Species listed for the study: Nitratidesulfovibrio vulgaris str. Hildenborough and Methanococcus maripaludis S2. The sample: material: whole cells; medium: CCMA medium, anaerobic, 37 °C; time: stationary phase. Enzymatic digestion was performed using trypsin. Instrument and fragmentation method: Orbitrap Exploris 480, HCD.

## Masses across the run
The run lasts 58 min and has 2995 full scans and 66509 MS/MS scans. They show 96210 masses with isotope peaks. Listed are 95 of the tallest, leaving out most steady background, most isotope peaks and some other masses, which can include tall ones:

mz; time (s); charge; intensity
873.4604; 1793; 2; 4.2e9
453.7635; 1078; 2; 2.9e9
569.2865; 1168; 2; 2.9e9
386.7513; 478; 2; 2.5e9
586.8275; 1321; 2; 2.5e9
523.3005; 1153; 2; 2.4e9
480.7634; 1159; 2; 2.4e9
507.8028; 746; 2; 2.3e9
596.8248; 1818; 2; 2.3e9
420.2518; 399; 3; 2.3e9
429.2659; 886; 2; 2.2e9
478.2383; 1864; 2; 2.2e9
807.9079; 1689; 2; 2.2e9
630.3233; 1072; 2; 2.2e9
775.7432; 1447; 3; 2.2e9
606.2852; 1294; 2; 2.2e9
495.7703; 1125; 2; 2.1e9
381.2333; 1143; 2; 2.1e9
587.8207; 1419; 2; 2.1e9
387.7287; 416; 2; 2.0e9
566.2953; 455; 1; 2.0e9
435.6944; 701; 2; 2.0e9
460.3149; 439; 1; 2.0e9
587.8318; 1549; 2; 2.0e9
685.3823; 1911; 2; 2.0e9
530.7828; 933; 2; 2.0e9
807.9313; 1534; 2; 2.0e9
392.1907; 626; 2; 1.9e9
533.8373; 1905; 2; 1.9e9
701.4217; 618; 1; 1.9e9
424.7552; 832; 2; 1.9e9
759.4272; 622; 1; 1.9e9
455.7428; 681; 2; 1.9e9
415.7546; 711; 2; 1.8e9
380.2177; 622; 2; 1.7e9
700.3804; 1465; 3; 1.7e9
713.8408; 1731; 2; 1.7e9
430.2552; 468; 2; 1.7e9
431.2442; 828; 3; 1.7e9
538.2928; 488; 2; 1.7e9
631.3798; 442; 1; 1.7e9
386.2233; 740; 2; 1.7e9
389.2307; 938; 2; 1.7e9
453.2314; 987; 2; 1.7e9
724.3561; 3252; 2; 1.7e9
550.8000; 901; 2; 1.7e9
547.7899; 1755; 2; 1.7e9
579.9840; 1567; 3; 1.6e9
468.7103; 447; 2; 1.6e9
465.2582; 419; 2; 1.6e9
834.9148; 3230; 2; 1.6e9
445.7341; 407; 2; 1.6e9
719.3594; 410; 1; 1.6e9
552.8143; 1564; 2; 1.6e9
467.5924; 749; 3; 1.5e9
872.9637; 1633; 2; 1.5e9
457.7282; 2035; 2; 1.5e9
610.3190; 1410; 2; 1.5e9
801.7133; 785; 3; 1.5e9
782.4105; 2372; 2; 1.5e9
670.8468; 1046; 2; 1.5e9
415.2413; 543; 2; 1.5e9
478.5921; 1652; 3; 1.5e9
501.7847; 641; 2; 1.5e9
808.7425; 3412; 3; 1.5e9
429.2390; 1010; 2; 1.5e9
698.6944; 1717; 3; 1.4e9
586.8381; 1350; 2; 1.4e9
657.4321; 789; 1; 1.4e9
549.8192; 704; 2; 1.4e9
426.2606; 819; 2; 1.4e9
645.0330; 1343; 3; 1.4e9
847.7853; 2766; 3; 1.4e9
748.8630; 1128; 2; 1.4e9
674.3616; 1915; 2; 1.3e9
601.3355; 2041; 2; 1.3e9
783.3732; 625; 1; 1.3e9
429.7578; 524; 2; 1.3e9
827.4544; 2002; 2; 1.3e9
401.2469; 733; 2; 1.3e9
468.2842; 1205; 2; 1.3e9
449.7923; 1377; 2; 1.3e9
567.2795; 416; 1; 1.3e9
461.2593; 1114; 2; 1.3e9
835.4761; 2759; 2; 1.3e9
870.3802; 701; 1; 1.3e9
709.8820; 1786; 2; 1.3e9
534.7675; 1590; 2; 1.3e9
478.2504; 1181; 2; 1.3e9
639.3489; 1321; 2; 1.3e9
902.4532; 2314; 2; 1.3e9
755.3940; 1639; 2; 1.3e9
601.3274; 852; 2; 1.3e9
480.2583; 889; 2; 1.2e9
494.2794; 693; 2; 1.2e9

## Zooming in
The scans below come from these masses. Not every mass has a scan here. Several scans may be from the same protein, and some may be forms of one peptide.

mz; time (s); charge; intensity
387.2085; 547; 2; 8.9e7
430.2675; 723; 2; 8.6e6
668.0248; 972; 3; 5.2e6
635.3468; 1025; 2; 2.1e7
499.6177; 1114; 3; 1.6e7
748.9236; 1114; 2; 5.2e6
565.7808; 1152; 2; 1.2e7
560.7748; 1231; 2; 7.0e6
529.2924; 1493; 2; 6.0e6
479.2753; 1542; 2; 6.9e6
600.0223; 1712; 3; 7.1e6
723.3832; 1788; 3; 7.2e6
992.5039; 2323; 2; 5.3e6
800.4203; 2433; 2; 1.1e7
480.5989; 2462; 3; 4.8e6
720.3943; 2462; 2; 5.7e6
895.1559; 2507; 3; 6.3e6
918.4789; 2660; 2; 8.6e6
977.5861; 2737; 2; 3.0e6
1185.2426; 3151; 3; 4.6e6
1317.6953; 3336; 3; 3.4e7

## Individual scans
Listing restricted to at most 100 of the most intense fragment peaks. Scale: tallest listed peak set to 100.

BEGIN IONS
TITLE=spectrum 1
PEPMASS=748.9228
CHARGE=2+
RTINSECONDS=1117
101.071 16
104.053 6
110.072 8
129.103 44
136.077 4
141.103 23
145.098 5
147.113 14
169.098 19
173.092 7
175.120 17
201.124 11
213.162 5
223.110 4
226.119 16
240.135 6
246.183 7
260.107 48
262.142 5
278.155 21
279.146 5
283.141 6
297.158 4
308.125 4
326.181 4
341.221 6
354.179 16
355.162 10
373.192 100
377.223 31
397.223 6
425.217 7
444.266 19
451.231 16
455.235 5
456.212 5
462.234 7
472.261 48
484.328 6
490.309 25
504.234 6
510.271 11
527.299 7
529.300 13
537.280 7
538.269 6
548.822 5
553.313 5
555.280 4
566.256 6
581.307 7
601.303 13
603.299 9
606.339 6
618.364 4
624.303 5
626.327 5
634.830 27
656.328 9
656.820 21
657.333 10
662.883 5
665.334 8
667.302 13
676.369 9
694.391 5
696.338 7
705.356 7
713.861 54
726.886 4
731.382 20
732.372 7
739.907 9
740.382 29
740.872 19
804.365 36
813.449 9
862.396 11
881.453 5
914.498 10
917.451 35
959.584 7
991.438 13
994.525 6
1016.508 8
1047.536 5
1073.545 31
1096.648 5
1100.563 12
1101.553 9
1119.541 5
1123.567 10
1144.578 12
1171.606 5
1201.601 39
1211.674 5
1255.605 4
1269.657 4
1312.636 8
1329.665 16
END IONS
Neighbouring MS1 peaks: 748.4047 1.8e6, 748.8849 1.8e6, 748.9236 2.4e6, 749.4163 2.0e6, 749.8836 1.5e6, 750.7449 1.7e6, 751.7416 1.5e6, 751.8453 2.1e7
Assignment: TAIDHTELLEKVK
P(correct): 0.90
Other contenders: nothing close
Annotation:
* 110.072 = imm(H)
* 129.103 = y(1)-H2O
* 145.098 = a(2)
* 147.113 = y(1)
* 173.092 = b(2)
* 246.183 = y(2)
* 510.271 = a(5)
* 538.269 = b(5)
* 548.822 = y(9)++
* 606.339 = y(10)++
* 626.327 = b(11)++
* 662.883 = y(11)++
* 739.907 = prec-H2O++
* 881.453 = b(8)
* 959.584 = y(8)
* 994.525 = b(9)
* 1096.648 = y(9)
* 1123.567 = b(10)
* 1211.674 = y(10)

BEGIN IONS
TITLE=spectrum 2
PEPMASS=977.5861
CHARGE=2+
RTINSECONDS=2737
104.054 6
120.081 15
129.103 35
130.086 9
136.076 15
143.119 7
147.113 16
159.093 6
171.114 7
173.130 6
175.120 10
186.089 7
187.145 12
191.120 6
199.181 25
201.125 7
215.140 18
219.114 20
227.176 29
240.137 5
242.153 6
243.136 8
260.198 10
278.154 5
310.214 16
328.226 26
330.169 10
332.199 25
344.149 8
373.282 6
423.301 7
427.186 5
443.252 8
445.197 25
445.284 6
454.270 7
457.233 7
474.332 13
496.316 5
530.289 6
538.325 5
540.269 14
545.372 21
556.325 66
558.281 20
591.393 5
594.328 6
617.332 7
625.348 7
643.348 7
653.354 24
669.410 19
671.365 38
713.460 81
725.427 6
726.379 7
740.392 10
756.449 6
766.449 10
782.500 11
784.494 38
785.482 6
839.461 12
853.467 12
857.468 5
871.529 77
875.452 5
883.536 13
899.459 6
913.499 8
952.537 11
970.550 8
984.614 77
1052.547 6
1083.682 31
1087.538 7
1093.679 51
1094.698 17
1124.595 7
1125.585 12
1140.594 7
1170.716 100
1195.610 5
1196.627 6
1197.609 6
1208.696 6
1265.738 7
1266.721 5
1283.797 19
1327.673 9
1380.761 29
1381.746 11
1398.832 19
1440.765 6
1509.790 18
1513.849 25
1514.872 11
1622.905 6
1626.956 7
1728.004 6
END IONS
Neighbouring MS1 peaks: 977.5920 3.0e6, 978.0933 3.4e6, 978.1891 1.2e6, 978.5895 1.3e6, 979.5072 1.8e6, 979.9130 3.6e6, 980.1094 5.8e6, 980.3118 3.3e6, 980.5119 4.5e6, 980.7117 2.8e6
Assignment: ILTLDDISVISAPAATIIK
P(correct): 0.99
Other contenders: nothing close
Annotation:
* 129.103 = y(1)-H2O
* 130.086 = y(1)-NH3
* 147.113 = y(1)
* 173.130 = IS-CO internal
* 187.145 = LT-CO internal
* 199.181 = a(2)
* 201.125 = IS internal
* 215.140 = LT internal
* 227.176 = b(2)
* 240.137 = APA internal
* 260.198 = y(2)
* 310.214 = b(3)-H2O
* 328.226 = b(3)
* 330.169 = TLD internal
* 344.149 = LDD internal
* 373.282 = y(3)
* 423.301 = b(4)-H2O
* 443.252 = LTLD internal
* 445.197 = TLDD internal
* 454.270 = PAATI internal
* 457.233 = LDDI internal
* 474.332 = y(4)
* 538.325 = b(5)-H2O
* 545.372 = y(5)
* 653.354 = b(6)-H2O
* 671.365 = b(6)
* 713.460 = y(7)
* 784.494 = y(8)
* 853.467 = b(8)-H2O
* 871.529 = y(9)
* 952.537 = b(9)-H2O
* 970.550 = b(9)
* 984.614 = y(10)
* 1083.682 = y(11)
* 1170.716 = y(12)
* 1283.797 = y(13)
* 1398.832 = y(14)
* 1513.849 = y(15)
* 1626.956 = y(16)
* 1728.004 = y(17)

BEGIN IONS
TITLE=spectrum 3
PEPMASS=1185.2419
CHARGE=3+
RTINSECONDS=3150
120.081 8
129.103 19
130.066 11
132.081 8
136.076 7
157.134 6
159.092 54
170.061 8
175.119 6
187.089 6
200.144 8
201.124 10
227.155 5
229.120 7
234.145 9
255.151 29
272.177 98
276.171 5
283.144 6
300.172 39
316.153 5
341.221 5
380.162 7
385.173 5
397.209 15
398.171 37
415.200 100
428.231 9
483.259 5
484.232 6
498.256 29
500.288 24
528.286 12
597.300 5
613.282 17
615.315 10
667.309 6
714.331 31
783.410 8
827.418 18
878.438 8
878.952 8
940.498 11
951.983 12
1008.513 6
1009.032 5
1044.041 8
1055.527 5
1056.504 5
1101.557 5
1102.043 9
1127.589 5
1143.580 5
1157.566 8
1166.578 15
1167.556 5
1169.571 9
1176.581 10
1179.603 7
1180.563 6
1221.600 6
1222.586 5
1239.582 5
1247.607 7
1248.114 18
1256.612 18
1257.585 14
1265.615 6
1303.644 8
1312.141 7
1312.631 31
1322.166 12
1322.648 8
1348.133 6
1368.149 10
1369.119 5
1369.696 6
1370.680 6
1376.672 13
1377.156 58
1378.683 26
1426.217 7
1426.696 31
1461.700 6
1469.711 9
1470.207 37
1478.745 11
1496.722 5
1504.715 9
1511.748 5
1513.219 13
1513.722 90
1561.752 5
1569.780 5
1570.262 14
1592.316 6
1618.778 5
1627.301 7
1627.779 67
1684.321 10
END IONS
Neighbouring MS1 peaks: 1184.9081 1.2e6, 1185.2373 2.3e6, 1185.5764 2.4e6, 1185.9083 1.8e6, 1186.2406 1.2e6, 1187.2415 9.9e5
Assignment: WLDISSVEEYEDAIFKNSGLSNDIITDTYSK with an M+1 precursor
P(correct): 0.99
Other contenders: nothing close
Annotation:
* 120.081 = imm(F)
* 129.103 = y(1)-H2O
* 136.076 = imm(Y)
* 159.092 = imm(W)
* 201.124 = IS internal
* 229.120 = LD internal
* 234.145 = y(2)
* 272.177 = a(2)
* 276.171 = FK internal
* 300.172 = b(2)
* 316.153 = DIS internal
* 397.209 = y(3)
* 415.200 = b(3)
* 498.256 = y(4)
* 500.288 = a(4)
* 528.286 = b(4)
* 597.300 = b(5)-H2O
* 613.282 = y(5)
* 615.315 = b(5)
* 714.331 = y(6)
* 783.410 = b(7)-H2O
* 827.418 = y(7)
* 878.438 = y(16)++
* 940.498 = y(8)
* 951.983 = y(17)++
* 1008.513 = y(18)++
* 1044.041 = y(19)++
* 1055.527 = y(9)
* 1101.557 = y(20)++
* 1157.566 = y(21)-NH3++
* 1169.571 = y(10)
* 1222.586 = b(10)
* 1239.582 = y(11)-NH3
* 1247.607 = y(22)++
* 1248.114 = y(22)++ iso1
* 1256.612 = y(11)
* 1312.141 = y(23)++
* 1312.631 = y(23)++ iso1
* 1368.149 = y(24)-NH3++
* 1369.696 = y(12)
* 1376.672 = y(24)++
* 1426.696 = y(13)
* 1461.700 = b(26)-H2O++
* 1469.711 = y(26)++
* 1470.207 = y(26)++ iso1
* 1496.722 = y(14)-NH3
* 1504.715 = y(27)-NH3++
* 1513.219 = y(27)++
* 1513.722 = y(14)
* 1569.780 = y(28)++
* 1570.262 = b(28)-NH3++
* 1618.778 = y(29)-NH3++
* 1627.779 = y(15)

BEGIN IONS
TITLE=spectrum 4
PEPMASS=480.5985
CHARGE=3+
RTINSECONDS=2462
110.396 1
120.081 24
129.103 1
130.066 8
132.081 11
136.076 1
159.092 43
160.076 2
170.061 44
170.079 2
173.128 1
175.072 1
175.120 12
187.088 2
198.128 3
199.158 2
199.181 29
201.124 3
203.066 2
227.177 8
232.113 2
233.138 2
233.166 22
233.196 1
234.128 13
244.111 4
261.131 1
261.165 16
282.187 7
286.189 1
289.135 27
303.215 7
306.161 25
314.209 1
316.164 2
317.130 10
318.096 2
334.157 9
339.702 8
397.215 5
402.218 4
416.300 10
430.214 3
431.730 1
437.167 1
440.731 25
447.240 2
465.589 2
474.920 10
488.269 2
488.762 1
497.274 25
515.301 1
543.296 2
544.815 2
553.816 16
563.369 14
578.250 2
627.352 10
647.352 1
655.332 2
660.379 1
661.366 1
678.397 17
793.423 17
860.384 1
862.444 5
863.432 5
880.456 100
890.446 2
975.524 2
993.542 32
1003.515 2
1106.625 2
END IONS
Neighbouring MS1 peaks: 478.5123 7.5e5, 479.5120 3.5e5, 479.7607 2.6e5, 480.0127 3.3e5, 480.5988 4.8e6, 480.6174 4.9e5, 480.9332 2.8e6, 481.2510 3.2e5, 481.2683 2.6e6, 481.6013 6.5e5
Assignment: WFLISDDFLKR
P(correct): 0.99
Other contenders: nothing close
Annotation:
* 120.081 = imm(F)
* 159.092 = imm(W)
* 173.128 = IS-CO internal
* 175.072 = SD-CO internal
* 175.120 = y(1)
* 199.181 = LI-CO internal
* 201.124 = IS internal
* 203.066 = SD internal
* 227.177 = LI internal
* 282.187 = y(4)++
* 286.189 = y(2)-NH3
* 303.215 = y(2)
* 306.161 = a(2)
* 314.209 = LIS internal
* 318.096 = SDD internal
* 334.157 = b(2)
* 339.702 = y(5)++
* 397.215 = y(6)++
* 416.300 = y(3)
* 431.730 = y(7)-H2O++
* 440.731 = y(7)++
* 447.240 = b(3)
* 474.920 = prec-NH3+++
* 488.269 = y(8)-H2O++
* 488.762 = y(8)-NH3++
* 497.274 = y(8)++
* 544.815 = y(9)-H2O++
* 553.816 = y(9)++
* 563.369 = y(4)
* 627.352 = y(10)++
* 647.352 = b(5)
* 660.379 = y(5)-H2O
* 661.366 = y(5)-NH3
* 678.397 = y(5)
* 793.423 = y(6)
* 862.444 = y(7)-H2O
* 863.432 = y(7)-NH3
* 880.456 = y(7)
* 975.524 = y(8)-H2O
* 993.542 = y(8)
* 1106.625 = y(9)

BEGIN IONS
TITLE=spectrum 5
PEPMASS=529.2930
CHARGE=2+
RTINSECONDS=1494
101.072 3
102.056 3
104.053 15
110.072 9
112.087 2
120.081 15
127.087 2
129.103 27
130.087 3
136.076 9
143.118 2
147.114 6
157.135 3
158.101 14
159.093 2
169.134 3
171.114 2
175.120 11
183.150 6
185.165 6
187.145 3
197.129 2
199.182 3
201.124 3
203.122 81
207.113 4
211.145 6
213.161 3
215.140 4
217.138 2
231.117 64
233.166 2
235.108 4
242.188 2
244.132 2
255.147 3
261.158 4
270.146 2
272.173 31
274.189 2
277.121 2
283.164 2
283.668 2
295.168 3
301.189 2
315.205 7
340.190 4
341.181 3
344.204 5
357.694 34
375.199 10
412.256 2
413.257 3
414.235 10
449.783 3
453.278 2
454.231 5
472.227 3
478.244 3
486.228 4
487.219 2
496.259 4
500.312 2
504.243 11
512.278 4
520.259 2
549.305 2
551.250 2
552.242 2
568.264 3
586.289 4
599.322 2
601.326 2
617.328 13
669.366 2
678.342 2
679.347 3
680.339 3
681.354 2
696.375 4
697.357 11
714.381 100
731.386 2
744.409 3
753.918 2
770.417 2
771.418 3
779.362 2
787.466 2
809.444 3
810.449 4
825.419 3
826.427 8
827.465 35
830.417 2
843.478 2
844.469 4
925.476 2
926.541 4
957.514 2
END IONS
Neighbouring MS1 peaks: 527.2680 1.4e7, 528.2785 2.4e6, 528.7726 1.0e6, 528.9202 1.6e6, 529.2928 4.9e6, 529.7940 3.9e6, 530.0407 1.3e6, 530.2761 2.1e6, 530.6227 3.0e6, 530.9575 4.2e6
Assignment: MVLPLENNK
P(correct): 0.99
Other contenders: nothing close
Annotation:
* 102.056 = imm(E)
* 104.053 = imm(M)
* 129.103 = y(1)-H2O
* 130.087 = y(1)-NH3
* 147.114 = y(1)
* 183.150 = LP-CO internal
* 185.165 = VL-CO internal
* 203.122 = a(2)
* 211.145 = LP internal
* 213.161 = VL internal
* 231.117 = b(2)
* 244.132 = y(2)-NH3
* 261.158 = y(2)
* 340.190 = PLE internal
* 344.204 = b(3)
* 357.694 = y(6)++
* 375.199 = y(3)
* 414.235 = y(7)++
* 454.231 = PLEN internal
* 486.228 = y(4)-H2O
* 487.219 = y(4)-NH3
* 504.243 = y(4)
* 599.322 = y(5)-H2O
* 617.328 = y(5)
* 696.375 = y(6)-H2O
* 697.357 = y(6)-NH3
* 714.381 = y(6)
* 827.465 = y(7)
* 926.541 = y(8)

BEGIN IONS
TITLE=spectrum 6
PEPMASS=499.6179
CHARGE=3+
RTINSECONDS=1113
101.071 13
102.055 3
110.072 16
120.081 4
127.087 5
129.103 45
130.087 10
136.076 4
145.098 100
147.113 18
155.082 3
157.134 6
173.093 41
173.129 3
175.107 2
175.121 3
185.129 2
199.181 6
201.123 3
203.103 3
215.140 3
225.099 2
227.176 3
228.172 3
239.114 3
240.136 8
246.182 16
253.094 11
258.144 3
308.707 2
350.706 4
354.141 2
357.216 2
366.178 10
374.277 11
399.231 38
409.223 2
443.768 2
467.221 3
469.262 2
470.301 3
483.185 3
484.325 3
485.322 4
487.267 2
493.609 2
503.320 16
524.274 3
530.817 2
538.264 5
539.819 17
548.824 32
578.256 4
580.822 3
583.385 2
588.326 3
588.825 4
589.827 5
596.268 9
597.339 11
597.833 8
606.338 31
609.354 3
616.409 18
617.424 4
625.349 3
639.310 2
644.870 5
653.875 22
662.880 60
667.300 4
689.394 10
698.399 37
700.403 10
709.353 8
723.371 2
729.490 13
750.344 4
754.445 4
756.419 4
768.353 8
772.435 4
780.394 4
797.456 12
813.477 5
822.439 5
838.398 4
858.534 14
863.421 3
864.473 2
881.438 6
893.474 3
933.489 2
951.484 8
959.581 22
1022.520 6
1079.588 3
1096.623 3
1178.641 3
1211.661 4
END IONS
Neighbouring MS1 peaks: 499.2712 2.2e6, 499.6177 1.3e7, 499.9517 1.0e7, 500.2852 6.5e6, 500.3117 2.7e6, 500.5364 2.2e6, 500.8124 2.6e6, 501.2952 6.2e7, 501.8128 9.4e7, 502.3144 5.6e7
The same neutral mass as scan 1, at another charge and at about the same time. The peaks in common include scan 1's b(8), y(1), y(2), y(8), y(9)++, y(10), y(10)++ and y(11)++.
Assignment: TAIDHTELLEKVK
P(correct): 0.99
Other contenders: nothing close
Annotation:
* 102.055 = imm(E)
* 110.072 = imm(H)
* 129.103 = y(1)-H2O
* 130.087 = y(1)-NH3
* 145.098 = a(2)
* 147.113 = y(1)
* 155.082 = b(2)-H2O
* 157.134 = AI-CO internal
* 173.093 = b(2)
* 185.129 = AI internal
* 199.181 = LL-CO internal
* 225.099 = DH-CO internal
* 227.176 = LL internal
* 228.172 = y(2)-H2O
* 239.114 = HT internal
* 240.136 = EK-H2O internal
* 246.182 = y(2)
* 253.094 = DH internal
* 258.144 = EK internal
* 308.707 = y(5)++
* 354.141 = DHT internal
* 357.216 = EKV internal
* 366.178 = IDH internal
* 374.277 = y(3)
* 470.301 = LEKV internal
* 483.185 = DHTE internal
* 493.609 = prec-H2O+++
* 503.320 = y(4)
* 538.264 = b(5)
* 539.819 = y(9)-H2O++
* 548.824 = y(9)++
* 606.338 = y(10)++
* 616.409 = y(5)
* 639.310 = b(6)
* 653.875 = y(11)-H2O++
* 662.880 = y(11)++
* 689.394 = y(12)-H2O++
* 698.399 = y(12)++
* 729.490 = y(6)
* 750.344 = b(7)-H2O
* 768.353 = b(7)
* 858.534 = y(7)
* 863.421 = b(8)-H2O
* 881.438 = b(8)
* 959.581 = y(8)
* 1211.661 = y(10)

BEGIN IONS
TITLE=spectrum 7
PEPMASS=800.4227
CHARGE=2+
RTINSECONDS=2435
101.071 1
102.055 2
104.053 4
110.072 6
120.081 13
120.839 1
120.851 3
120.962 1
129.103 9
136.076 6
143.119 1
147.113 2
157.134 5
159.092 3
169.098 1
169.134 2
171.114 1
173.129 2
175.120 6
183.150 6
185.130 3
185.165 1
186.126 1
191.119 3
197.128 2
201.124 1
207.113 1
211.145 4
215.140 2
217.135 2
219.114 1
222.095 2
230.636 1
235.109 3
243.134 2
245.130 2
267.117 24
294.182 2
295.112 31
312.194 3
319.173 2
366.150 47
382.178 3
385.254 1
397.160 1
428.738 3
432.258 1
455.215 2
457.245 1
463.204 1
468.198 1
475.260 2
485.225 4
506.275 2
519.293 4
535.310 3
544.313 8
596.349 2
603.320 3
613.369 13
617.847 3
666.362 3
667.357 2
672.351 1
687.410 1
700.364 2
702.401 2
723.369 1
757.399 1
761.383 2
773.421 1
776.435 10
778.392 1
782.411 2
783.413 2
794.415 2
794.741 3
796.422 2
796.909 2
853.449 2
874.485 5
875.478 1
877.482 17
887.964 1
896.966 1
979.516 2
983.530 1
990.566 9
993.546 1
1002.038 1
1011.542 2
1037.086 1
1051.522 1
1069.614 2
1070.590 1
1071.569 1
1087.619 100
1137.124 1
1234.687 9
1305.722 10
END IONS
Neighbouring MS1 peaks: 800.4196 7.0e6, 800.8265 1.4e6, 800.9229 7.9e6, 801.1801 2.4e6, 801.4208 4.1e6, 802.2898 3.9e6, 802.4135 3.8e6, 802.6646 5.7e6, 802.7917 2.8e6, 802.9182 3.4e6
Assignment: MYAFPLTYPVIER
P(correct): 0.99
Other contenders: nothing close
Annotation:
* 102.055 = imm(E)
* 104.053 = imm(M)
* 120.081 = imm(F)
* 136.076 = imm(Y)
* 169.134 = PV-CO internal
* 175.120 = y(1)
* 183.150 = PL-CO internal
* 191.119 = AF-CO internal
* 197.128 = PV internal
* 207.113 = YA-CO internal
* 211.145 = PL internal
* 215.140 = LT internal
* 217.135 = FP-CO internal
* 219.114 = AF internal
* 235.109 = YA internal
* 243.134 = IE internal
* 245.130 = FP internal
* 267.117 = a(2)
* 294.182 = PLT-H2O internal
* 295.112 = b(2)
* 312.194 = PLT internal
* 366.150 = b(3)
* 382.178 = YAF internal
* 475.260 = PLTY internal
* 535.310 = y(9)-H2O++
* 544.313 = y(9)++
* 613.369 = y(5)
* 617.847 = y(10)++
* 776.435 = y(6)
* 877.482 = y(7)
* 990.566 = y(8)
* 1069.614 = y(9)-H2O
* 1070.590 = y(9)-NH3
* 1087.619 = y(9)
* 1234.687 = y(10)
* 1305.722 = y(11)

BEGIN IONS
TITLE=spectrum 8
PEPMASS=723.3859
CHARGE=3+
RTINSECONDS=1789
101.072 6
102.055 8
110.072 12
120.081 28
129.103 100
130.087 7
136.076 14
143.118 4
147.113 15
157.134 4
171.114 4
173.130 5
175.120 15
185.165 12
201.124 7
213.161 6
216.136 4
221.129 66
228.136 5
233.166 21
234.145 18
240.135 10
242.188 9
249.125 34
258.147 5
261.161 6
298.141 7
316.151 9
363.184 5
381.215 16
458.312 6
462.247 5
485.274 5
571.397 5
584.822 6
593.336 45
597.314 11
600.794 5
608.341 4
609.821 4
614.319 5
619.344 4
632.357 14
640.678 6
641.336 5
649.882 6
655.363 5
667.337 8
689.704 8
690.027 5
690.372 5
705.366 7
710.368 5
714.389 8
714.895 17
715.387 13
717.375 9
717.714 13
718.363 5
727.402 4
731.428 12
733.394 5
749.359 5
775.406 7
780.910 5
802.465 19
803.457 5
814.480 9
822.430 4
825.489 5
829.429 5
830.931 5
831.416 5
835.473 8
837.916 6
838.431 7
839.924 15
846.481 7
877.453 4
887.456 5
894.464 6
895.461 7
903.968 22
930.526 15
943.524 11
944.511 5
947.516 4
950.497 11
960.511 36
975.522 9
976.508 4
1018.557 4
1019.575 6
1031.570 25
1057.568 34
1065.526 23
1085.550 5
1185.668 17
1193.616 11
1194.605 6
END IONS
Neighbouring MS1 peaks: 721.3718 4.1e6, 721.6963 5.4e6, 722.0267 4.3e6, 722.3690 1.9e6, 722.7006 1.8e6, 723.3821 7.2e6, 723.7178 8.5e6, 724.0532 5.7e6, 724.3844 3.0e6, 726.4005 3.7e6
Assignment: TFLKENLEKDDINNLFSK
P(correct): 0.99
Other contenders: nothing close
Annotation:
* 102.055 = imm(E)
* 120.081 = imm(F)
* 129.103 = y(1)-H2O
* 130.087 = y(1)-NH3
* 147.113 = y(1)
* 216.136 = y(2)-H2O
* 221.129 = a(2)
* 228.136 = NL internal
* 233.166 = FL-CO internal
* 234.145 = y(2)
* 240.135 = KE-H2O internal
* 242.188 = LK internal
* 249.125 = b(2)
* 258.147 = KE internal
* 261.161 = FL internal
* 381.215 = y(3)
* 485.274 = LKEN internal
* 597.314 = y(10)++
* 608.341 = y(5)
* 609.821 = b(10)++
* 619.344 = b(5)
* 640.678 = y(16)+++
* 667.337 = b(11)++
* 689.704 = y(17)+++
* 705.366 = y(6)-NH3
* 715.387 = b(6)-H2O
* 717.375 = prec-H2O+++
* 717.714 = prec-NH3+++
* 733.394 = b(6)
* 775.406 = y(13)++
* 780.910 = b(13)++
* 831.416 = y(14)-NH3++
* 835.473 = y(7)
* 837.916 = b(14)++
* 839.924 = y(14)++
* 846.481 = b(7)
* 894.464 = b(15)++
* 895.461 = y(15)-NH3++
* 903.968 = y(15)++
* 950.497 = y(8)
* 960.511 = y(16)++
* 975.522 = b(8)
* 1065.526 = y(9)
* 1193.616 = y(10)

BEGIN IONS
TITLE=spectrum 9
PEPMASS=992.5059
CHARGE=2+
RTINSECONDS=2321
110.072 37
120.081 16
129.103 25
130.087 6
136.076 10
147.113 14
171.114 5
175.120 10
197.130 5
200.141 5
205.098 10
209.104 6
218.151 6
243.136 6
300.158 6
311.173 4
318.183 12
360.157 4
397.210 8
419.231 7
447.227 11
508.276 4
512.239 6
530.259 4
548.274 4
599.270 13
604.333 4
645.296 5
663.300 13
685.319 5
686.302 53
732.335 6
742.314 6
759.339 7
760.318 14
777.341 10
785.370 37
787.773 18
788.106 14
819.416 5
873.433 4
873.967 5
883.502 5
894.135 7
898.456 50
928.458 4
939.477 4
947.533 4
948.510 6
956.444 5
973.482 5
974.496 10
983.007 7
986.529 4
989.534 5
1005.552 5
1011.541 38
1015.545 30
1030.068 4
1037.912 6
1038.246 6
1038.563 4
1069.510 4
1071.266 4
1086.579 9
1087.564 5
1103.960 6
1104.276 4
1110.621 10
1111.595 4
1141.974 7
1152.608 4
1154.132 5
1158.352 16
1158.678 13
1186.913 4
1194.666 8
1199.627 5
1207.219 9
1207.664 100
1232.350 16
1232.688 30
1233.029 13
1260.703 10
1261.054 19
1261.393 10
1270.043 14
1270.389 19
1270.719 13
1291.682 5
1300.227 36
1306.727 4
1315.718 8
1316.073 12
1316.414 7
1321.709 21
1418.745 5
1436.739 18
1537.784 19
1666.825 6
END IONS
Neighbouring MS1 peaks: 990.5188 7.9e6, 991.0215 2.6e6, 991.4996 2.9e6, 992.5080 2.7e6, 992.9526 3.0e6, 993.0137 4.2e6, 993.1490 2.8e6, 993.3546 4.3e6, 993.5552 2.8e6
Assignment: FGLETDNPVLLVSSDSYK
P(correct): 0.99
Other contenders: nothing close
Annotation:
* 120.081 = imm(F)
* 129.103 = y(1)-H2O
* 130.087 = y(1)-NH3
* 136.076 = imm(Y)
* 147.113 = y(1)
* 171.114 = GL internal
* 197.130 = PV internal
* 205.098 = b(2)
* 243.136 = LE internal
* 300.158 = GLE internal
* 311.173 = NPV internal
* 318.183 = b(3)
* 397.210 = y(3)
* 419.231 = a(4)
* 447.227 = b(4)
* 512.239 = y(4)
* 530.259 = b(5)-H2O
* 548.274 = b(5)
* 599.270 = y(5)
* 604.333 = y(11)++
* 645.296 = b(6)-H2O
* 663.300 = b(6)
* 686.302 = y(6)
* 759.339 = b(7)-H2O
* 760.318 = b(7)-NH3
* 777.341 = b(7)
* 785.370 = y(7)
* 898.456 = y(8)
* 956.444 = b(9)-NH3
* 1011.541 = y(9)
* 1110.621 = y(10)
* 1199.627 = b(11)
* 1207.664 = y(11)
* 1321.709 = y(12)
* 1436.739 = y(13)
* 1537.784 = y(14)
* 1666.825 = y(15)

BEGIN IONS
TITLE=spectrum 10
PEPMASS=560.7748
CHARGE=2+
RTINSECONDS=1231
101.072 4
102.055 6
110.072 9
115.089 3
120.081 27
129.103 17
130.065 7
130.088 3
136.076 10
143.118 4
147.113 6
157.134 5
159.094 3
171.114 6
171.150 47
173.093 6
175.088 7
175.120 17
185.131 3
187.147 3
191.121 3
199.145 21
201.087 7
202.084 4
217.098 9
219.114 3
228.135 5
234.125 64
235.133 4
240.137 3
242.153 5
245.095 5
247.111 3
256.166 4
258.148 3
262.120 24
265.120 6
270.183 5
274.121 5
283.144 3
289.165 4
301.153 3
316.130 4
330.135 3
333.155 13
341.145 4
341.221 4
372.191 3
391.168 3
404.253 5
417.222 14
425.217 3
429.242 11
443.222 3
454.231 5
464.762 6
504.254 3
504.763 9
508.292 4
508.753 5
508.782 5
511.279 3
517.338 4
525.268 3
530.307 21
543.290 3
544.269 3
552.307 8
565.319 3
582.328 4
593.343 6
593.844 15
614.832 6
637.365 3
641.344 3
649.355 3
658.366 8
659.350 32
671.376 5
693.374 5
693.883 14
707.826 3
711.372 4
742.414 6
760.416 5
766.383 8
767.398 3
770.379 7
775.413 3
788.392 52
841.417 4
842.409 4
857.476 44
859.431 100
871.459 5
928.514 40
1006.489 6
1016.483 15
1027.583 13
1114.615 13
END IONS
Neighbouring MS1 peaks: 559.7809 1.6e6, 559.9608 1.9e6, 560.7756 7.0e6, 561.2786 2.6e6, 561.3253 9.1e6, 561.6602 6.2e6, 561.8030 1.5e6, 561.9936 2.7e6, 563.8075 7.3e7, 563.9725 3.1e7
Assignment: NFAEEIQNR
P(correct): 0.99
Other contenders: nothing close
Annotation:
* 101.072 = imm(Q)
* 102.055 = imm(E)
* 120.081 = imm(F)
* 173.093 = AE-CO internal
* 175.120 = y(1)
* 191.121 = FA-CO internal
* 201.087 = AE internal
* 219.114 = FA internal
* 234.125 = a(2)
* 242.153 = IQ internal
* 245.095 = b(2)-NH3
* 262.120 = b(2)
* 289.165 = y(2)
* 316.130 = b(3)-NH3
* 333.155 = b(3)
* 417.222 = y(3)
* 530.307 = y(4)
* 641.344 = y(5)-H2O
* 659.350 = y(5)
* 770.379 = y(6)-H2O
* 788.392 = y(6)
* 841.417 = y(7)-H2O
* 842.409 = y(7)-NH3
* 859.431 = y(7)
Another precursor seems to contribute: VVAAINSVAPNELKEK [z=3] - y(1) 147.113, b(2) 199.145, b(3) 270.183, b(4) 341.221, y(3) 404.253, y(4) 517.338, y(7) 857.476, y(8) 928.514, y(9) 1027.583, y(10) 1114.615

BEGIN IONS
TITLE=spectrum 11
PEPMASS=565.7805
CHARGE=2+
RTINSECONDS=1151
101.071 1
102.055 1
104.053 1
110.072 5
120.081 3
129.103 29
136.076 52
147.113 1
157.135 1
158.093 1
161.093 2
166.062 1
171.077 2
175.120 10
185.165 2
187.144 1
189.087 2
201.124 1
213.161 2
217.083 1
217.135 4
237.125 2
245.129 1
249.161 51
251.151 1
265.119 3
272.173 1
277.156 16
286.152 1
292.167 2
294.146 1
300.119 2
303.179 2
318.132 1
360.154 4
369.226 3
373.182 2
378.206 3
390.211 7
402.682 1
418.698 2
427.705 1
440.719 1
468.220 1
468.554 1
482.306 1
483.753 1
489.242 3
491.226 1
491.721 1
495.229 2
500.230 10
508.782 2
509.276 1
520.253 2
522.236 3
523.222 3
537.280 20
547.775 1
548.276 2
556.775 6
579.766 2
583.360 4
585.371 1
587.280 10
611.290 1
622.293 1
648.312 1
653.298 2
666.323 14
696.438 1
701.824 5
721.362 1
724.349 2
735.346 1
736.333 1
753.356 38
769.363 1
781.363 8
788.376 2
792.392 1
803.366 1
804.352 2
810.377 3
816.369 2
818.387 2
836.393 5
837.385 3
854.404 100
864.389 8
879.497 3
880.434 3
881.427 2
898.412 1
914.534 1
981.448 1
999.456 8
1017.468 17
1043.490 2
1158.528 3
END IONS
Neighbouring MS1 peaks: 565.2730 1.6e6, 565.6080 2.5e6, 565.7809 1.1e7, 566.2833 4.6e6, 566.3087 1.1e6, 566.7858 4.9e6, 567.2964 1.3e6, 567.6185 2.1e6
Assignment: LYTSEFSQR
P(correct): 0.99
Other contenders: nothing close
Annotation:
* 101.071 = imm(Q)
* 102.055 = imm(E)
* 120.081 = imm(F)
* 136.076 = imm(Y)
* 158.093 = y(1)-NH3
* 161.093 = TS-CO internal
* 171.077 = TS-H2O internal
* 175.120 = y(1)
* 189.087 = TS internal
* 217.083 = SE internal
* 237.125 = YT-CO internal
* 249.161 = a(2)
* 265.119 = YT internal
* 277.156 = b(2)
* 286.152 = y(2)-NH3
* 300.119 = TSE-H2O internal
* 303.179 = y(2)
* 318.132 = TSE internal
* 373.182 = y(3)-NH3
* 378.206 = b(3)
* 390.211 = y(3)
* 418.698 = y(7)-H2O++
* 427.705 = y(7)++
* 500.230 = y(8)-H2O++
* 520.253 = y(4)-NH3
* 537.280 = y(4)
* 556.775 = prec-H2O++
* 648.312 = y(5)-H2O
* 666.323 = y(5)
* 735.346 = y(6)-H2O
* 736.333 = y(6)-NH3
* 753.356 = y(6)
* 810.377 = b(7)-H2O
* 836.393 = y(7)-H2O
* 837.385 = y(7)-NH3
* 854.404 = y(7)
* 999.456 = y(8)-H2O
* 1017.468 = y(8)
Another precursor seems to contribute: YKPFDYVGHPEADR [z=3] - b(2) 292.167, y(5) 587.280, y(7) 781.363, y(8) 880.434, y(9) 1043.490, y(10) 1158.528

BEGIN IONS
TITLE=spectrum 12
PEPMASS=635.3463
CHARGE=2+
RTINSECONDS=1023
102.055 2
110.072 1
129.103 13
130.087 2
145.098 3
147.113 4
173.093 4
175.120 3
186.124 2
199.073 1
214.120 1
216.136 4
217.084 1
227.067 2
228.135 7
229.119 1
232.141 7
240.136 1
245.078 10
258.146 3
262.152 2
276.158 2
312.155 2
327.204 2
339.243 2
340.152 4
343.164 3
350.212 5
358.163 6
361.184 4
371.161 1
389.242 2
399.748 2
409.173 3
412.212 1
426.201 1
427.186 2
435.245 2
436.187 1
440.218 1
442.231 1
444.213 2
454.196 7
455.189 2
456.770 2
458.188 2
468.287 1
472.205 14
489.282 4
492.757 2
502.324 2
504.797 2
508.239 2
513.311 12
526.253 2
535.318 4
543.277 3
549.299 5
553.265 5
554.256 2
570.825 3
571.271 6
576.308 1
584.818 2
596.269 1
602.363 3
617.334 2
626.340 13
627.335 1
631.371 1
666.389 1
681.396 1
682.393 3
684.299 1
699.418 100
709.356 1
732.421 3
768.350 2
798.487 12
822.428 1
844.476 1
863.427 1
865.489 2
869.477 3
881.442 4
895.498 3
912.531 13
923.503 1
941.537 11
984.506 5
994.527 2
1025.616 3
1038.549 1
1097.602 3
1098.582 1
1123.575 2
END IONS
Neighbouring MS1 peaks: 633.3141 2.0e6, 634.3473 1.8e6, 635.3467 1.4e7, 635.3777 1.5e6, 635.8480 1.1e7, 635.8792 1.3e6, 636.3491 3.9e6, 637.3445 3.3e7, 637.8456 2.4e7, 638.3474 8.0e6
Against scan 1, this peptide measures about 227.15 Da lighter. Recurring here: scan 1's b(2), b(8), b(9), b(10) and y(1). Shifted by that mass, divided by the ion's charge: that scan's y(8) to 732.421 (y(6) here), y(9) to 869.477 (y(7) here), y(9)++ to 435.245 (y(7)++ here), y(10) to 984.506 (y(8) here), y(10)++ to 492.757 (y(8)++ here).
Assignment: TAIDHTELLEK
P(correct): 0.90
Other contenders: nothing close
Annotation:
* 102.055 = imm(E)
* 110.072 = imm(H)
* 129.103 = y(1)-H2O
* 130.087 = y(1)-NH3
* 145.098 = a(2)
* 147.113 = y(1)
* 173.093 = b(2)
* 258.146 = y(2)-H2O
* 276.158 = y(2)
* 389.242 = y(3)
* 435.245 = y(7)++
* 492.757 = y(8)++
* 502.324 = y(4)
* 549.299 = y(9)++
* 576.308 = y(10)-NH3++
* 584.818 = y(10)++
* 626.340 = prec-H2O++
* 631.371 = y(5)
* 732.421 = y(6)
* 768.350 = b(7)
* 863.427 = b(8)-H2O
* 869.477 = y(7)
* 881.442 = b(8)
* 984.506 = y(8)
* 994.527 = b(9)
* 1097.602 = y(9)
* 1123.575 = b(10)
Another precursor seems to contribute: EDLNVPLKEGR [z=2] - y(1) 175.120, y(2) 232.141, b(2) 245.078, b(3) 358.163, y(3) 361.184, b(4) 472.205, y(4) 489.282, y(5) 602.363, y(6) 699.418, y(7) 798.487, y(8) 912.531, y(9) 1025.616, b(9) 1038.549

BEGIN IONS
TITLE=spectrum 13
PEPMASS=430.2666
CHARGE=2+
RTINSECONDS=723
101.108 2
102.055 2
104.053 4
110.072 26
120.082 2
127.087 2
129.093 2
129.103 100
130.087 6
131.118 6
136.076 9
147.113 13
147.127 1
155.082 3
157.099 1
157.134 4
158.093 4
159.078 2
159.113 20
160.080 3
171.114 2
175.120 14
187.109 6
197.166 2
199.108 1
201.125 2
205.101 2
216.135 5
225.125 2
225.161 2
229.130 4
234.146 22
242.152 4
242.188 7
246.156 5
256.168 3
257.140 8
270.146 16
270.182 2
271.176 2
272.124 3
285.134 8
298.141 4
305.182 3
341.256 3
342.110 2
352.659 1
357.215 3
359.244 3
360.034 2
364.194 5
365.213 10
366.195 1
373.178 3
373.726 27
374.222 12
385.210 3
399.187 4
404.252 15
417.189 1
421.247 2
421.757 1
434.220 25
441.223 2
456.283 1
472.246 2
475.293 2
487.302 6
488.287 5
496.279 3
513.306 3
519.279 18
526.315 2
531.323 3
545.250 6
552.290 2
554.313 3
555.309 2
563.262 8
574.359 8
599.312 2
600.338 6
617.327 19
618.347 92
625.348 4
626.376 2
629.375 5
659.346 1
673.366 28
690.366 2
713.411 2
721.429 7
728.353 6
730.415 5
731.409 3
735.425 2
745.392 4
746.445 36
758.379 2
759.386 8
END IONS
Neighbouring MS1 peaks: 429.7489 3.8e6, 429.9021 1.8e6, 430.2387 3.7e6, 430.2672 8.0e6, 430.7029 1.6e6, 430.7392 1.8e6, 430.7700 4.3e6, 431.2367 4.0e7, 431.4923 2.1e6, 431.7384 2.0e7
Assignment: IKVDGLSK
P(correct): 0.99
Other contenders: nothing close
Annotation:
* 101.108 = imm(K)
* 129.103 = y(1)-H2O
* 130.087 = y(1)-NH3
* 147.113 = y(1)
* 216.135 = y(2)-H2O
* 225.161 = b(2)-NH3
* 234.146 = y(2)
* 242.188 = b(2)
* 272.124 = VDG internal
* 305.182 = b(6)-NH3++
* 341.256 = b(3)
* 357.215 = b(7)++
* 365.213 = y(7)-NH3++
* 373.726 = y(7)++
* 385.210 = VDGL internal
* 404.252 = y(4)
* 421.757 = prec-NH3++
* 456.283 = b(4)
* 496.279 = b(5)-NH3
* 513.306 = b(5)
* 519.279 = y(5)
* 600.338 = y(6)-H2O
* 618.347 = y(6)
* 746.445 = y(7)
Another precursor seems to contribute: HFVGLASK [z=2] - b(2) 285.134, b(4) 441.223, y(5) 475.293, b(5) 554.313, y(6) 574.359, b(6) 625.348, y(7) 721.429

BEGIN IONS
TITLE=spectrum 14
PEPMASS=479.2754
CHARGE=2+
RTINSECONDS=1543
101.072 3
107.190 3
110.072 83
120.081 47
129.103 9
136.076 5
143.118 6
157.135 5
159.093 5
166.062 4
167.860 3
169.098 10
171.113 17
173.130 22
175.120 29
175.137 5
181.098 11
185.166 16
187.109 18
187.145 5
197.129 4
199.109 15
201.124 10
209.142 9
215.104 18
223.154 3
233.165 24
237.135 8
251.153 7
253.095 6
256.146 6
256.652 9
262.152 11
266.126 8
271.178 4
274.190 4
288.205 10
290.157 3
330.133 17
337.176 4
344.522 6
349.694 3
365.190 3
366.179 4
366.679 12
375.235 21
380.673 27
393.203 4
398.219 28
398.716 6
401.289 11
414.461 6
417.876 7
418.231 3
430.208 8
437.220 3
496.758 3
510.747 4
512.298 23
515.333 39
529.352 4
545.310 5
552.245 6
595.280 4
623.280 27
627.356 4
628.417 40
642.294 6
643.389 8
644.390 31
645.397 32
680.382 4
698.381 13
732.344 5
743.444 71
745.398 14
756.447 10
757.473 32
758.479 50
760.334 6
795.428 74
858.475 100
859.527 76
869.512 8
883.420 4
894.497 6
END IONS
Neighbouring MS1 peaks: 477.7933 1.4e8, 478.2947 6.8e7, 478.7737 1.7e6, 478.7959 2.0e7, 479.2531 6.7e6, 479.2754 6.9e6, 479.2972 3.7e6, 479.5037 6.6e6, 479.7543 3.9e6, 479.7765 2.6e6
Assignment: VDDLNLIR
P(correct): 0.99
Other contenders: nothing close
Annotation:
* 175.120 = y(1)
* 187.109 = a(2)
* 215.104 = b(2)
* 271.178 = y(2)-NH3
* 288.205 = y(2)
* 330.133 = b(3)
* 401.289 = y(3)
* 515.333 = y(4)
* 628.417 = y(5)
* 743.444 = y(6)
* 858.475 = y(7)

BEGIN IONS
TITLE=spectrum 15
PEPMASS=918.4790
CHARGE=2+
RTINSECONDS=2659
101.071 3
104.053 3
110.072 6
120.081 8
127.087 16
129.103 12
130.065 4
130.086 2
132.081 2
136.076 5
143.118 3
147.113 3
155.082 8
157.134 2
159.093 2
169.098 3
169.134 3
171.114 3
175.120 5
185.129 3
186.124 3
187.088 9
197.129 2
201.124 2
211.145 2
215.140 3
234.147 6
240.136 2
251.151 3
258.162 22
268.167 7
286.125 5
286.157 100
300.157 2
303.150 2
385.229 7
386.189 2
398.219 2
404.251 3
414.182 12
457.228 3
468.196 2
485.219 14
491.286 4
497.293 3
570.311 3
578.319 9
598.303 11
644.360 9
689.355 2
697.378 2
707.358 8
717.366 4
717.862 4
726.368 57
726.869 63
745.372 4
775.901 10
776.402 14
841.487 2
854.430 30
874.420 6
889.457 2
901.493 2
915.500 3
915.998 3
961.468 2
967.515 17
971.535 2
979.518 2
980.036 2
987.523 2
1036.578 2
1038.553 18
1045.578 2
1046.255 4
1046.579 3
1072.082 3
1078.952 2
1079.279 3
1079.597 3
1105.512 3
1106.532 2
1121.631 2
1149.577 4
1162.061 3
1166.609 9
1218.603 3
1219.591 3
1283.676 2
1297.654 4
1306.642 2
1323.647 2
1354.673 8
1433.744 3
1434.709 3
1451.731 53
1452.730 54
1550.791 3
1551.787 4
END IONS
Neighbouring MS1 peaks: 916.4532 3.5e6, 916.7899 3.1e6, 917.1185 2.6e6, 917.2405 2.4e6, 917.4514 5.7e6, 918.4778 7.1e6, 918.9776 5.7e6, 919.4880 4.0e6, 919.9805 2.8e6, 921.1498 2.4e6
Assignment: VWVPGMQAIFESSGLSK
P(correct): 0.99
Other contenders: nothing close
Annotation:
* 101.071 = imm(Q)
* 104.053 = imm(M)
* 120.081 = imm(F)
* 127.087 = PG-CO internal
* 129.103 = y(1)-H2O
* 130.086 = y(1)-NH3
* 143.118 = GL-CO internal
* 147.113 = y(1)
* 155.082 = PG internal
* 157.134 = AI-CO internal
* 159.093 = imm(W)
* 169.134 = VP-CO internal
* 171.114 = GL internal
* 185.129 = AI internal
* 197.129 = VP internal
* 201.124 = LS internal
* 234.147 = y(2)
* 258.162 = a(2)
* 286.125 = PGM internal
* 286.157 = b(2)
* 385.229 = b(3)
* 404.251 = y(4)
* 414.182 = PGMQ internal
* 485.219 = PGMQA internal
* 491.286 = y(5)
* 578.319 = y(6)
* 598.303 = PGMQAI internal
* 689.355 = y(7)-H2O
* 707.358 = y(7)
* 717.366 = y(14)-H2O++
* 717.862 = y(14)-NH3++
* 726.368 = y(14)++
* 726.869 = y(14)++ iso1
* 775.901 = y(15)++
* 776.402 = y(15)++ iso1
* 854.430 = y(8)
* 967.515 = y(9)
* 1038.553 = y(10)
* 1149.577 = y(11)-NH3
* 1166.609 = y(11)
* 1297.654 = y(12)
* 1354.673 = y(13)
* 1434.709 = y(14)-NH3
* 1451.731 = y(14)
* 1452.730 = y(14) iso1
* 1550.791 = y(15)
* 1551.787 = y(15) iso1

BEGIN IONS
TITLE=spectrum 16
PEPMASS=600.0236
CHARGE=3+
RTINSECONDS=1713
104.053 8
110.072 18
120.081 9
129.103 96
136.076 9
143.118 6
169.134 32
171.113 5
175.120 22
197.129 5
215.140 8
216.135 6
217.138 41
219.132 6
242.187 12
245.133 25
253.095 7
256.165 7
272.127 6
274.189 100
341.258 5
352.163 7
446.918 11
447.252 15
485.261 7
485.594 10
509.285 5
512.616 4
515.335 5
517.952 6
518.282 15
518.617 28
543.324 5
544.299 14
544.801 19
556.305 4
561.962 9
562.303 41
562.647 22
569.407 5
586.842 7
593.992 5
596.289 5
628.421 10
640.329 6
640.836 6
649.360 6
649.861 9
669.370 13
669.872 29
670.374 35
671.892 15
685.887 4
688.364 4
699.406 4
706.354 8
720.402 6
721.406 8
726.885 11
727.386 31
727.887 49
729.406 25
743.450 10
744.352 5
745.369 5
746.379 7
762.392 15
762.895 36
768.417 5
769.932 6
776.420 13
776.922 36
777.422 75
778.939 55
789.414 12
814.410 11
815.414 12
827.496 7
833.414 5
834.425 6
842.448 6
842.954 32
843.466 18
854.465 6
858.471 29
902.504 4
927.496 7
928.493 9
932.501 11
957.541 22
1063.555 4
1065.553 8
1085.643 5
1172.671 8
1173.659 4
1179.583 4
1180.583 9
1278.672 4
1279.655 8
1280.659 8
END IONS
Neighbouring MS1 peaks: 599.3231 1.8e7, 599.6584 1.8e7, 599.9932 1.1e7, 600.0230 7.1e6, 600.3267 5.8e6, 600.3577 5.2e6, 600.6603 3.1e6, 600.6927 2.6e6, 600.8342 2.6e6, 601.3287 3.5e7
Relative to scan 14, the neutral mass is about 840.51 Da heavier. The peaks in common include scan 14's y(1), y(4), y(5), y(6) and y(7).
Assignment: IKVDGLSKVDDLNLIR
P(correct): 0.99
Other contenders: nothing close
Annotation:
* 175.120 = y(1)
* 242.187 = b(2)
* 341.258 = b(3)
* 515.335 = y(4)
* 543.324 = y(9)++
* 586.842 = y(10)++
* 628.421 = y(5)
* 671.892 = y(12)++
* 720.402 = y(13)-H2O++
* 729.406 = y(13)++
* 743.450 = y(6)
* 769.932 = y(14)-H2O++
* 778.939 = y(14)++
* 858.471 = y(7)
* 957.541 = y(8)
* 1085.643 = y(9)
* 1172.671 = y(10)

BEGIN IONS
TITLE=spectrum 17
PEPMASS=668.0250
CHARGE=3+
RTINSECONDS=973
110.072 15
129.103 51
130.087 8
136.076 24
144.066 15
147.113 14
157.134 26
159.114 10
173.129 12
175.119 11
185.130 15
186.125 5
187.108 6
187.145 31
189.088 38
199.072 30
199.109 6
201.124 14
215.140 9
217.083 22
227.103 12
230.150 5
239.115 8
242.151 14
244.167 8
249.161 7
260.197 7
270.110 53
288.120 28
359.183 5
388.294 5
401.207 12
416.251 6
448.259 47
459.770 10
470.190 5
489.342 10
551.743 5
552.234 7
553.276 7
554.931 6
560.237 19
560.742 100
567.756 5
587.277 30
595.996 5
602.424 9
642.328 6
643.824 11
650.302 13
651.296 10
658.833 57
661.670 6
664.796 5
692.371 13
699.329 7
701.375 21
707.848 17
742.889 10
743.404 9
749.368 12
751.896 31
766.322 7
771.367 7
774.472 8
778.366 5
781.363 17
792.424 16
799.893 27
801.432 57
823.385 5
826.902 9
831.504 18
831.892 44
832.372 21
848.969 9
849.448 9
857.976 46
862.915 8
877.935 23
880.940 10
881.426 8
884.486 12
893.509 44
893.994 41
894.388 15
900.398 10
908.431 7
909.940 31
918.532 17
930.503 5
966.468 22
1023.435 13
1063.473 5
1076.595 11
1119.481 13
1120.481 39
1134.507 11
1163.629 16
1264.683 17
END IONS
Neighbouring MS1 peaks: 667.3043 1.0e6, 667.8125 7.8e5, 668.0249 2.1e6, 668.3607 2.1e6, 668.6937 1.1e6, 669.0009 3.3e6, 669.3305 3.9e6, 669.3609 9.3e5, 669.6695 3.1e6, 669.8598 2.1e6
Assignment: DTAIVTHTSGTSGGDITKLK
P(correct): 0.99
Other contenders: nothing close
Annotation:
* 110.072 = imm(H)
* 129.103 = y(1)-H2O
* 130.087 = y(1)-NH3
* 147.113 = y(1)
* 189.088 = a(2)
* 199.072 = b(2)-H2O
* 217.083 = b(2)
* 260.197 = y(2)
* 270.110 = b(3)-H2O
* 288.120 = b(3)
* 388.294 = y(3)
* 401.207 = b(4)
* 416.251 = y(8)++
* 459.770 = y(9)++
* 489.342 = y(4)
* 595.996 = y(18)+++
* 602.424 = y(5)
* 692.371 = y(14)-H2O++
* 701.375 = y(14)++
* 742.889 = y(15)-H2O++
* 751.896 = y(15)++
* 774.472 = y(7)
* 792.424 = y(16)-H2O++
* 801.432 = y(16)++
* 831.504 = y(8)
* 848.969 = y(17)-H2O++
* 849.448 = y(17)-NH3++
* 857.976 = y(17)++
* 862.915 = b(18)-H2O++
* 884.486 = y(18)-H2O++
* 918.532 = y(9)
* 1076.595 = y(11)
* 1163.629 = y(12)
* 1264.683 = y(13)

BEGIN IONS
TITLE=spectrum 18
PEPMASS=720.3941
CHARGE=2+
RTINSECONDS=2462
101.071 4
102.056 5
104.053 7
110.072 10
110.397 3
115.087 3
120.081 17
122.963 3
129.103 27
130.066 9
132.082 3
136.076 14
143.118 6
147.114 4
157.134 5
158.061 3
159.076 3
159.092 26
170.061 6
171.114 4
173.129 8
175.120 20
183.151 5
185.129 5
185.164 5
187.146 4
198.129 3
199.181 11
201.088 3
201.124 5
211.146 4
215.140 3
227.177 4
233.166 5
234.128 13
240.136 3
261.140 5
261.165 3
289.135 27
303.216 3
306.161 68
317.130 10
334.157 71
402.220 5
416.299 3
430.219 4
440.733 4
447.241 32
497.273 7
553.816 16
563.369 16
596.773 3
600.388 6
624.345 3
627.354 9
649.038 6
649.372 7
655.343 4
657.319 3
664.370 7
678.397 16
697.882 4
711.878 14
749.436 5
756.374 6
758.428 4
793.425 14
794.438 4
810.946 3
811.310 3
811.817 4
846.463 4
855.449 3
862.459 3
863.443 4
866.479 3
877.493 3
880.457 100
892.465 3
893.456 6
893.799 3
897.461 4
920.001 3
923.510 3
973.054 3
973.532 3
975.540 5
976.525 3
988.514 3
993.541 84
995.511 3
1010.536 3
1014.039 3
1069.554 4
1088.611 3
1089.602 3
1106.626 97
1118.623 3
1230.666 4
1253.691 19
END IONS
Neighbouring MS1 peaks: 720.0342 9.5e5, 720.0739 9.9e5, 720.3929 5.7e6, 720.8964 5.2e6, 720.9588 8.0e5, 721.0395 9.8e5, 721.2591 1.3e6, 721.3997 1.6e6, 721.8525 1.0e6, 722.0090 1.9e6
The same neutral mass as scan 4, at another charge and at about the same time. Recurring here: that scan's y(6), y(7), y(7)++, y(8), y(8)++, y(9), y(9)++ and y(10)++.
Assignment: WFLISDDFLKR
P(correct): 0.99
Other contenders: nothing close
Annotation:
* 120.081 = imm(F)
* 159.092 = imm(W)
* 173.129 = IS-CO internal
* 175.120 = y(1)
* 199.181 = LI-CO internal
* 201.124 = IS internal
* 227.177 = LI internal
* 303.216 = y(2)
* 306.161 = a(2)
* 334.157 = b(2)
* 416.299 = y(3)
* 440.733 = y(7)++
* 447.241 = b(3)
* 497.273 = y(8)++
* 553.816 = y(9)++
* 563.369 = y(4)
* 627.354 = y(10)++
* 678.397 = y(5)
* 711.878 = prec-NH3++
* 793.425 = y(6)
* 880.457 = y(7)
* 975.540 = y(8)-H2O
* 993.541 = y(8)
* 1088.611 = y(9)-H2O
* 1089.602 = y(9)-NH3
* 1106.626 = y(9)
* 1253.691 = y(10)

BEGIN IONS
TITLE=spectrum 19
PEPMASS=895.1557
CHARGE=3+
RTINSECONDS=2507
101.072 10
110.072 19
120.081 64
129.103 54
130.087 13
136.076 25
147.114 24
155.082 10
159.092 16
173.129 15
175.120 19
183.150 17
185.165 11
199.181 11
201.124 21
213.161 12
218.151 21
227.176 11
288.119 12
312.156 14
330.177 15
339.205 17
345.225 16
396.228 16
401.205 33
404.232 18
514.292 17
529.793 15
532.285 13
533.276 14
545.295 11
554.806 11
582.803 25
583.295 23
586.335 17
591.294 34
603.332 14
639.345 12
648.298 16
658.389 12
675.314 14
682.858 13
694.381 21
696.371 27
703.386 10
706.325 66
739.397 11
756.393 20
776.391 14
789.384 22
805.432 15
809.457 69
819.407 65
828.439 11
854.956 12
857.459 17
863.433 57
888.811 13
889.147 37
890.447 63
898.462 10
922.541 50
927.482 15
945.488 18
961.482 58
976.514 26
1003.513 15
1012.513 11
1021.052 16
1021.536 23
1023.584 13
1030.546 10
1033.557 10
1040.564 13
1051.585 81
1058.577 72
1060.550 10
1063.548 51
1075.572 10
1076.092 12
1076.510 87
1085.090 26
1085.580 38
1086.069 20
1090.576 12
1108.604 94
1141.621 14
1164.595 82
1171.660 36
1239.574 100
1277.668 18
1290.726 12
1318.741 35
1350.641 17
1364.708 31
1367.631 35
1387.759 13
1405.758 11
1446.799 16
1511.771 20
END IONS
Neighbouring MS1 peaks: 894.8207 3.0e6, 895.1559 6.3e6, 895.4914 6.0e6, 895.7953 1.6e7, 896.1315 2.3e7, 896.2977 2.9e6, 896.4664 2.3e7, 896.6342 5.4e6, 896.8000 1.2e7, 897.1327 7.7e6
Assignment: LSEALKDSTLIFSITSLSKDEWAK with an M+1 precursor
P(correct): 0.99
Other contenders: nothing close
Annotation:
* 120.081 = imm(F)
* 129.103 = y(1)-H2O
* 130.087 = y(1)-NH3
* 147.114 = y(1)
* 159.092 = imm(W)
* 173.129 = a(2)
* 199.181 = LI-CO internal
* 201.124 = b(2)
* 218.151 = y(2)
* 227.176 = LI internal
* 288.119 = SEA internal
* 312.156 = b(3)-H2O
* 401.205 = b(4)
* 404.232 = y(3)
* 514.292 = b(5)
* 529.793 = b(10)++
* 532.285 = y(9)++
* 533.276 = y(4)
* 582.803 = y(10)++
* 586.335 = b(11)++
* 639.345 = y(11)++
* 648.298 = y(5)
* 682.858 = y(12)++
* 694.381 = b(13)-H2O++
* 703.386 = b(13)++
* 739.397 = b(7)-H2O
* 756.393 = y(13)++
* 776.391 = y(6)
* 863.433 = y(7)
* 888.811 = prec-H2O+++
* 889.147 = prec-NH3+++
* 927.482 = b(9)-H2O
* 945.488 = b(9)
* 976.514 = y(8)
* 1012.513 = y(18)-NH3++
* 1040.564 = b(10)-H2O
* 1058.577 = b(10)
* 1063.548 = y(9)
* 1075.572 = b(20)++
* 1076.092 = y(19)-H2O++
* 1085.090 = y(19)++
* 1141.621 = y(20)++
* 1164.595 = y(10)
* 1171.660 = b(11)
* 1277.668 = y(11)
* 1318.741 = b(12)
* 1364.708 = y(12)
* 1387.759 = b(13)-H2O
* 1405.758 = b(13)
* 1511.771 = y(13)

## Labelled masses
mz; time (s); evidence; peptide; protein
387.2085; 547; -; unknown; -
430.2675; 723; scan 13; IKVDGLSK; GH3 auxin-responsive promoter (Q6M015)
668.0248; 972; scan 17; DTAIVTHTSGTSGGDITKLK; GH3 auxin-responsive promoter (Q6M015)
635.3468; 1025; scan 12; TAIDHTELLEK; GH3 auxin-responsive promoter (Q6M015)
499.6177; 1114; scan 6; TAIDHTELLEKVK; GH3 auxin-responsive promoter (Q6M015)
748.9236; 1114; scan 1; TAIDHTELLEKVK; GH3 auxin-responsive promoter (Q6M015)
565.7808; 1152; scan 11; LYTSEFSQR; GH3 auxin-responsive promoter (Q6M015)
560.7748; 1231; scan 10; NFAEEIQNR; GH3 auxin-responsive promoter (Q6M015)
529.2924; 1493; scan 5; MVLPLENNK; GH3 auxin-responsive promoter (Q6M015)
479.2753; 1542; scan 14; VDDLNLIR; GH3 auxin-responsive promoter (Q6M015)
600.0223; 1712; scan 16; IKVDGLSKVDDLNLIR; GH3 auxin-responsive promoter (Q6M015)
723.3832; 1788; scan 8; TFLKENLEKDDINNLFSK; GH3 auxin-responsive promoter (Q6M015)
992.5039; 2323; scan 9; FGLETDNPVLLVSSDSYK; GH3 auxin-responsive promoter (Q6M015)
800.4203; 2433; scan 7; MYAFPLTYPVIER; GH3 auxin-responsive promoter (Q6M015)
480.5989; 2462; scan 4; WFLISDDFLKR; GH3 auxin-responsive promoter (Q6M015)
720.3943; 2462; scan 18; WFLISDDFLKR; GH3 auxin-responsive promoter (Q6M015)
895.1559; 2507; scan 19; LSEALKDSTLIFSITSLSKDEWAK with an M+1 precursor; GH3 auxin-responsive promoter (Q6M015)
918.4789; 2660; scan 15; VWVPGMQAIFESSGLSK; GH3 auxin-responsive promoter (Q6M015)
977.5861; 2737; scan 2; ILTLDDISVISAPAATIIK; GH3 auxin-responsive promoter (Q6M015)
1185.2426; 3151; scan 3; WLDISSVEEYEDAIFKNSGLSNDIITDTYSK with an M+1 precursor; GH3 auxin-responsive promoter (Q6M015)
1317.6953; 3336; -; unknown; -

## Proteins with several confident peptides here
- Scans 1, 2, 3, 4, 5, 6, 7, 8, 9, 10, 11, 12, 13, 14, 15, 16, 17, 18 and 19: 17 peptides of GH3 auxin-responsive promoter (MMP0458, Q6M015, Methanococcus maripaludis). These scans cover residues 29-59, 72-137, 149-173, 201-219, 263-295, 333-345, 445-471 and 511-523 of its 548 residues.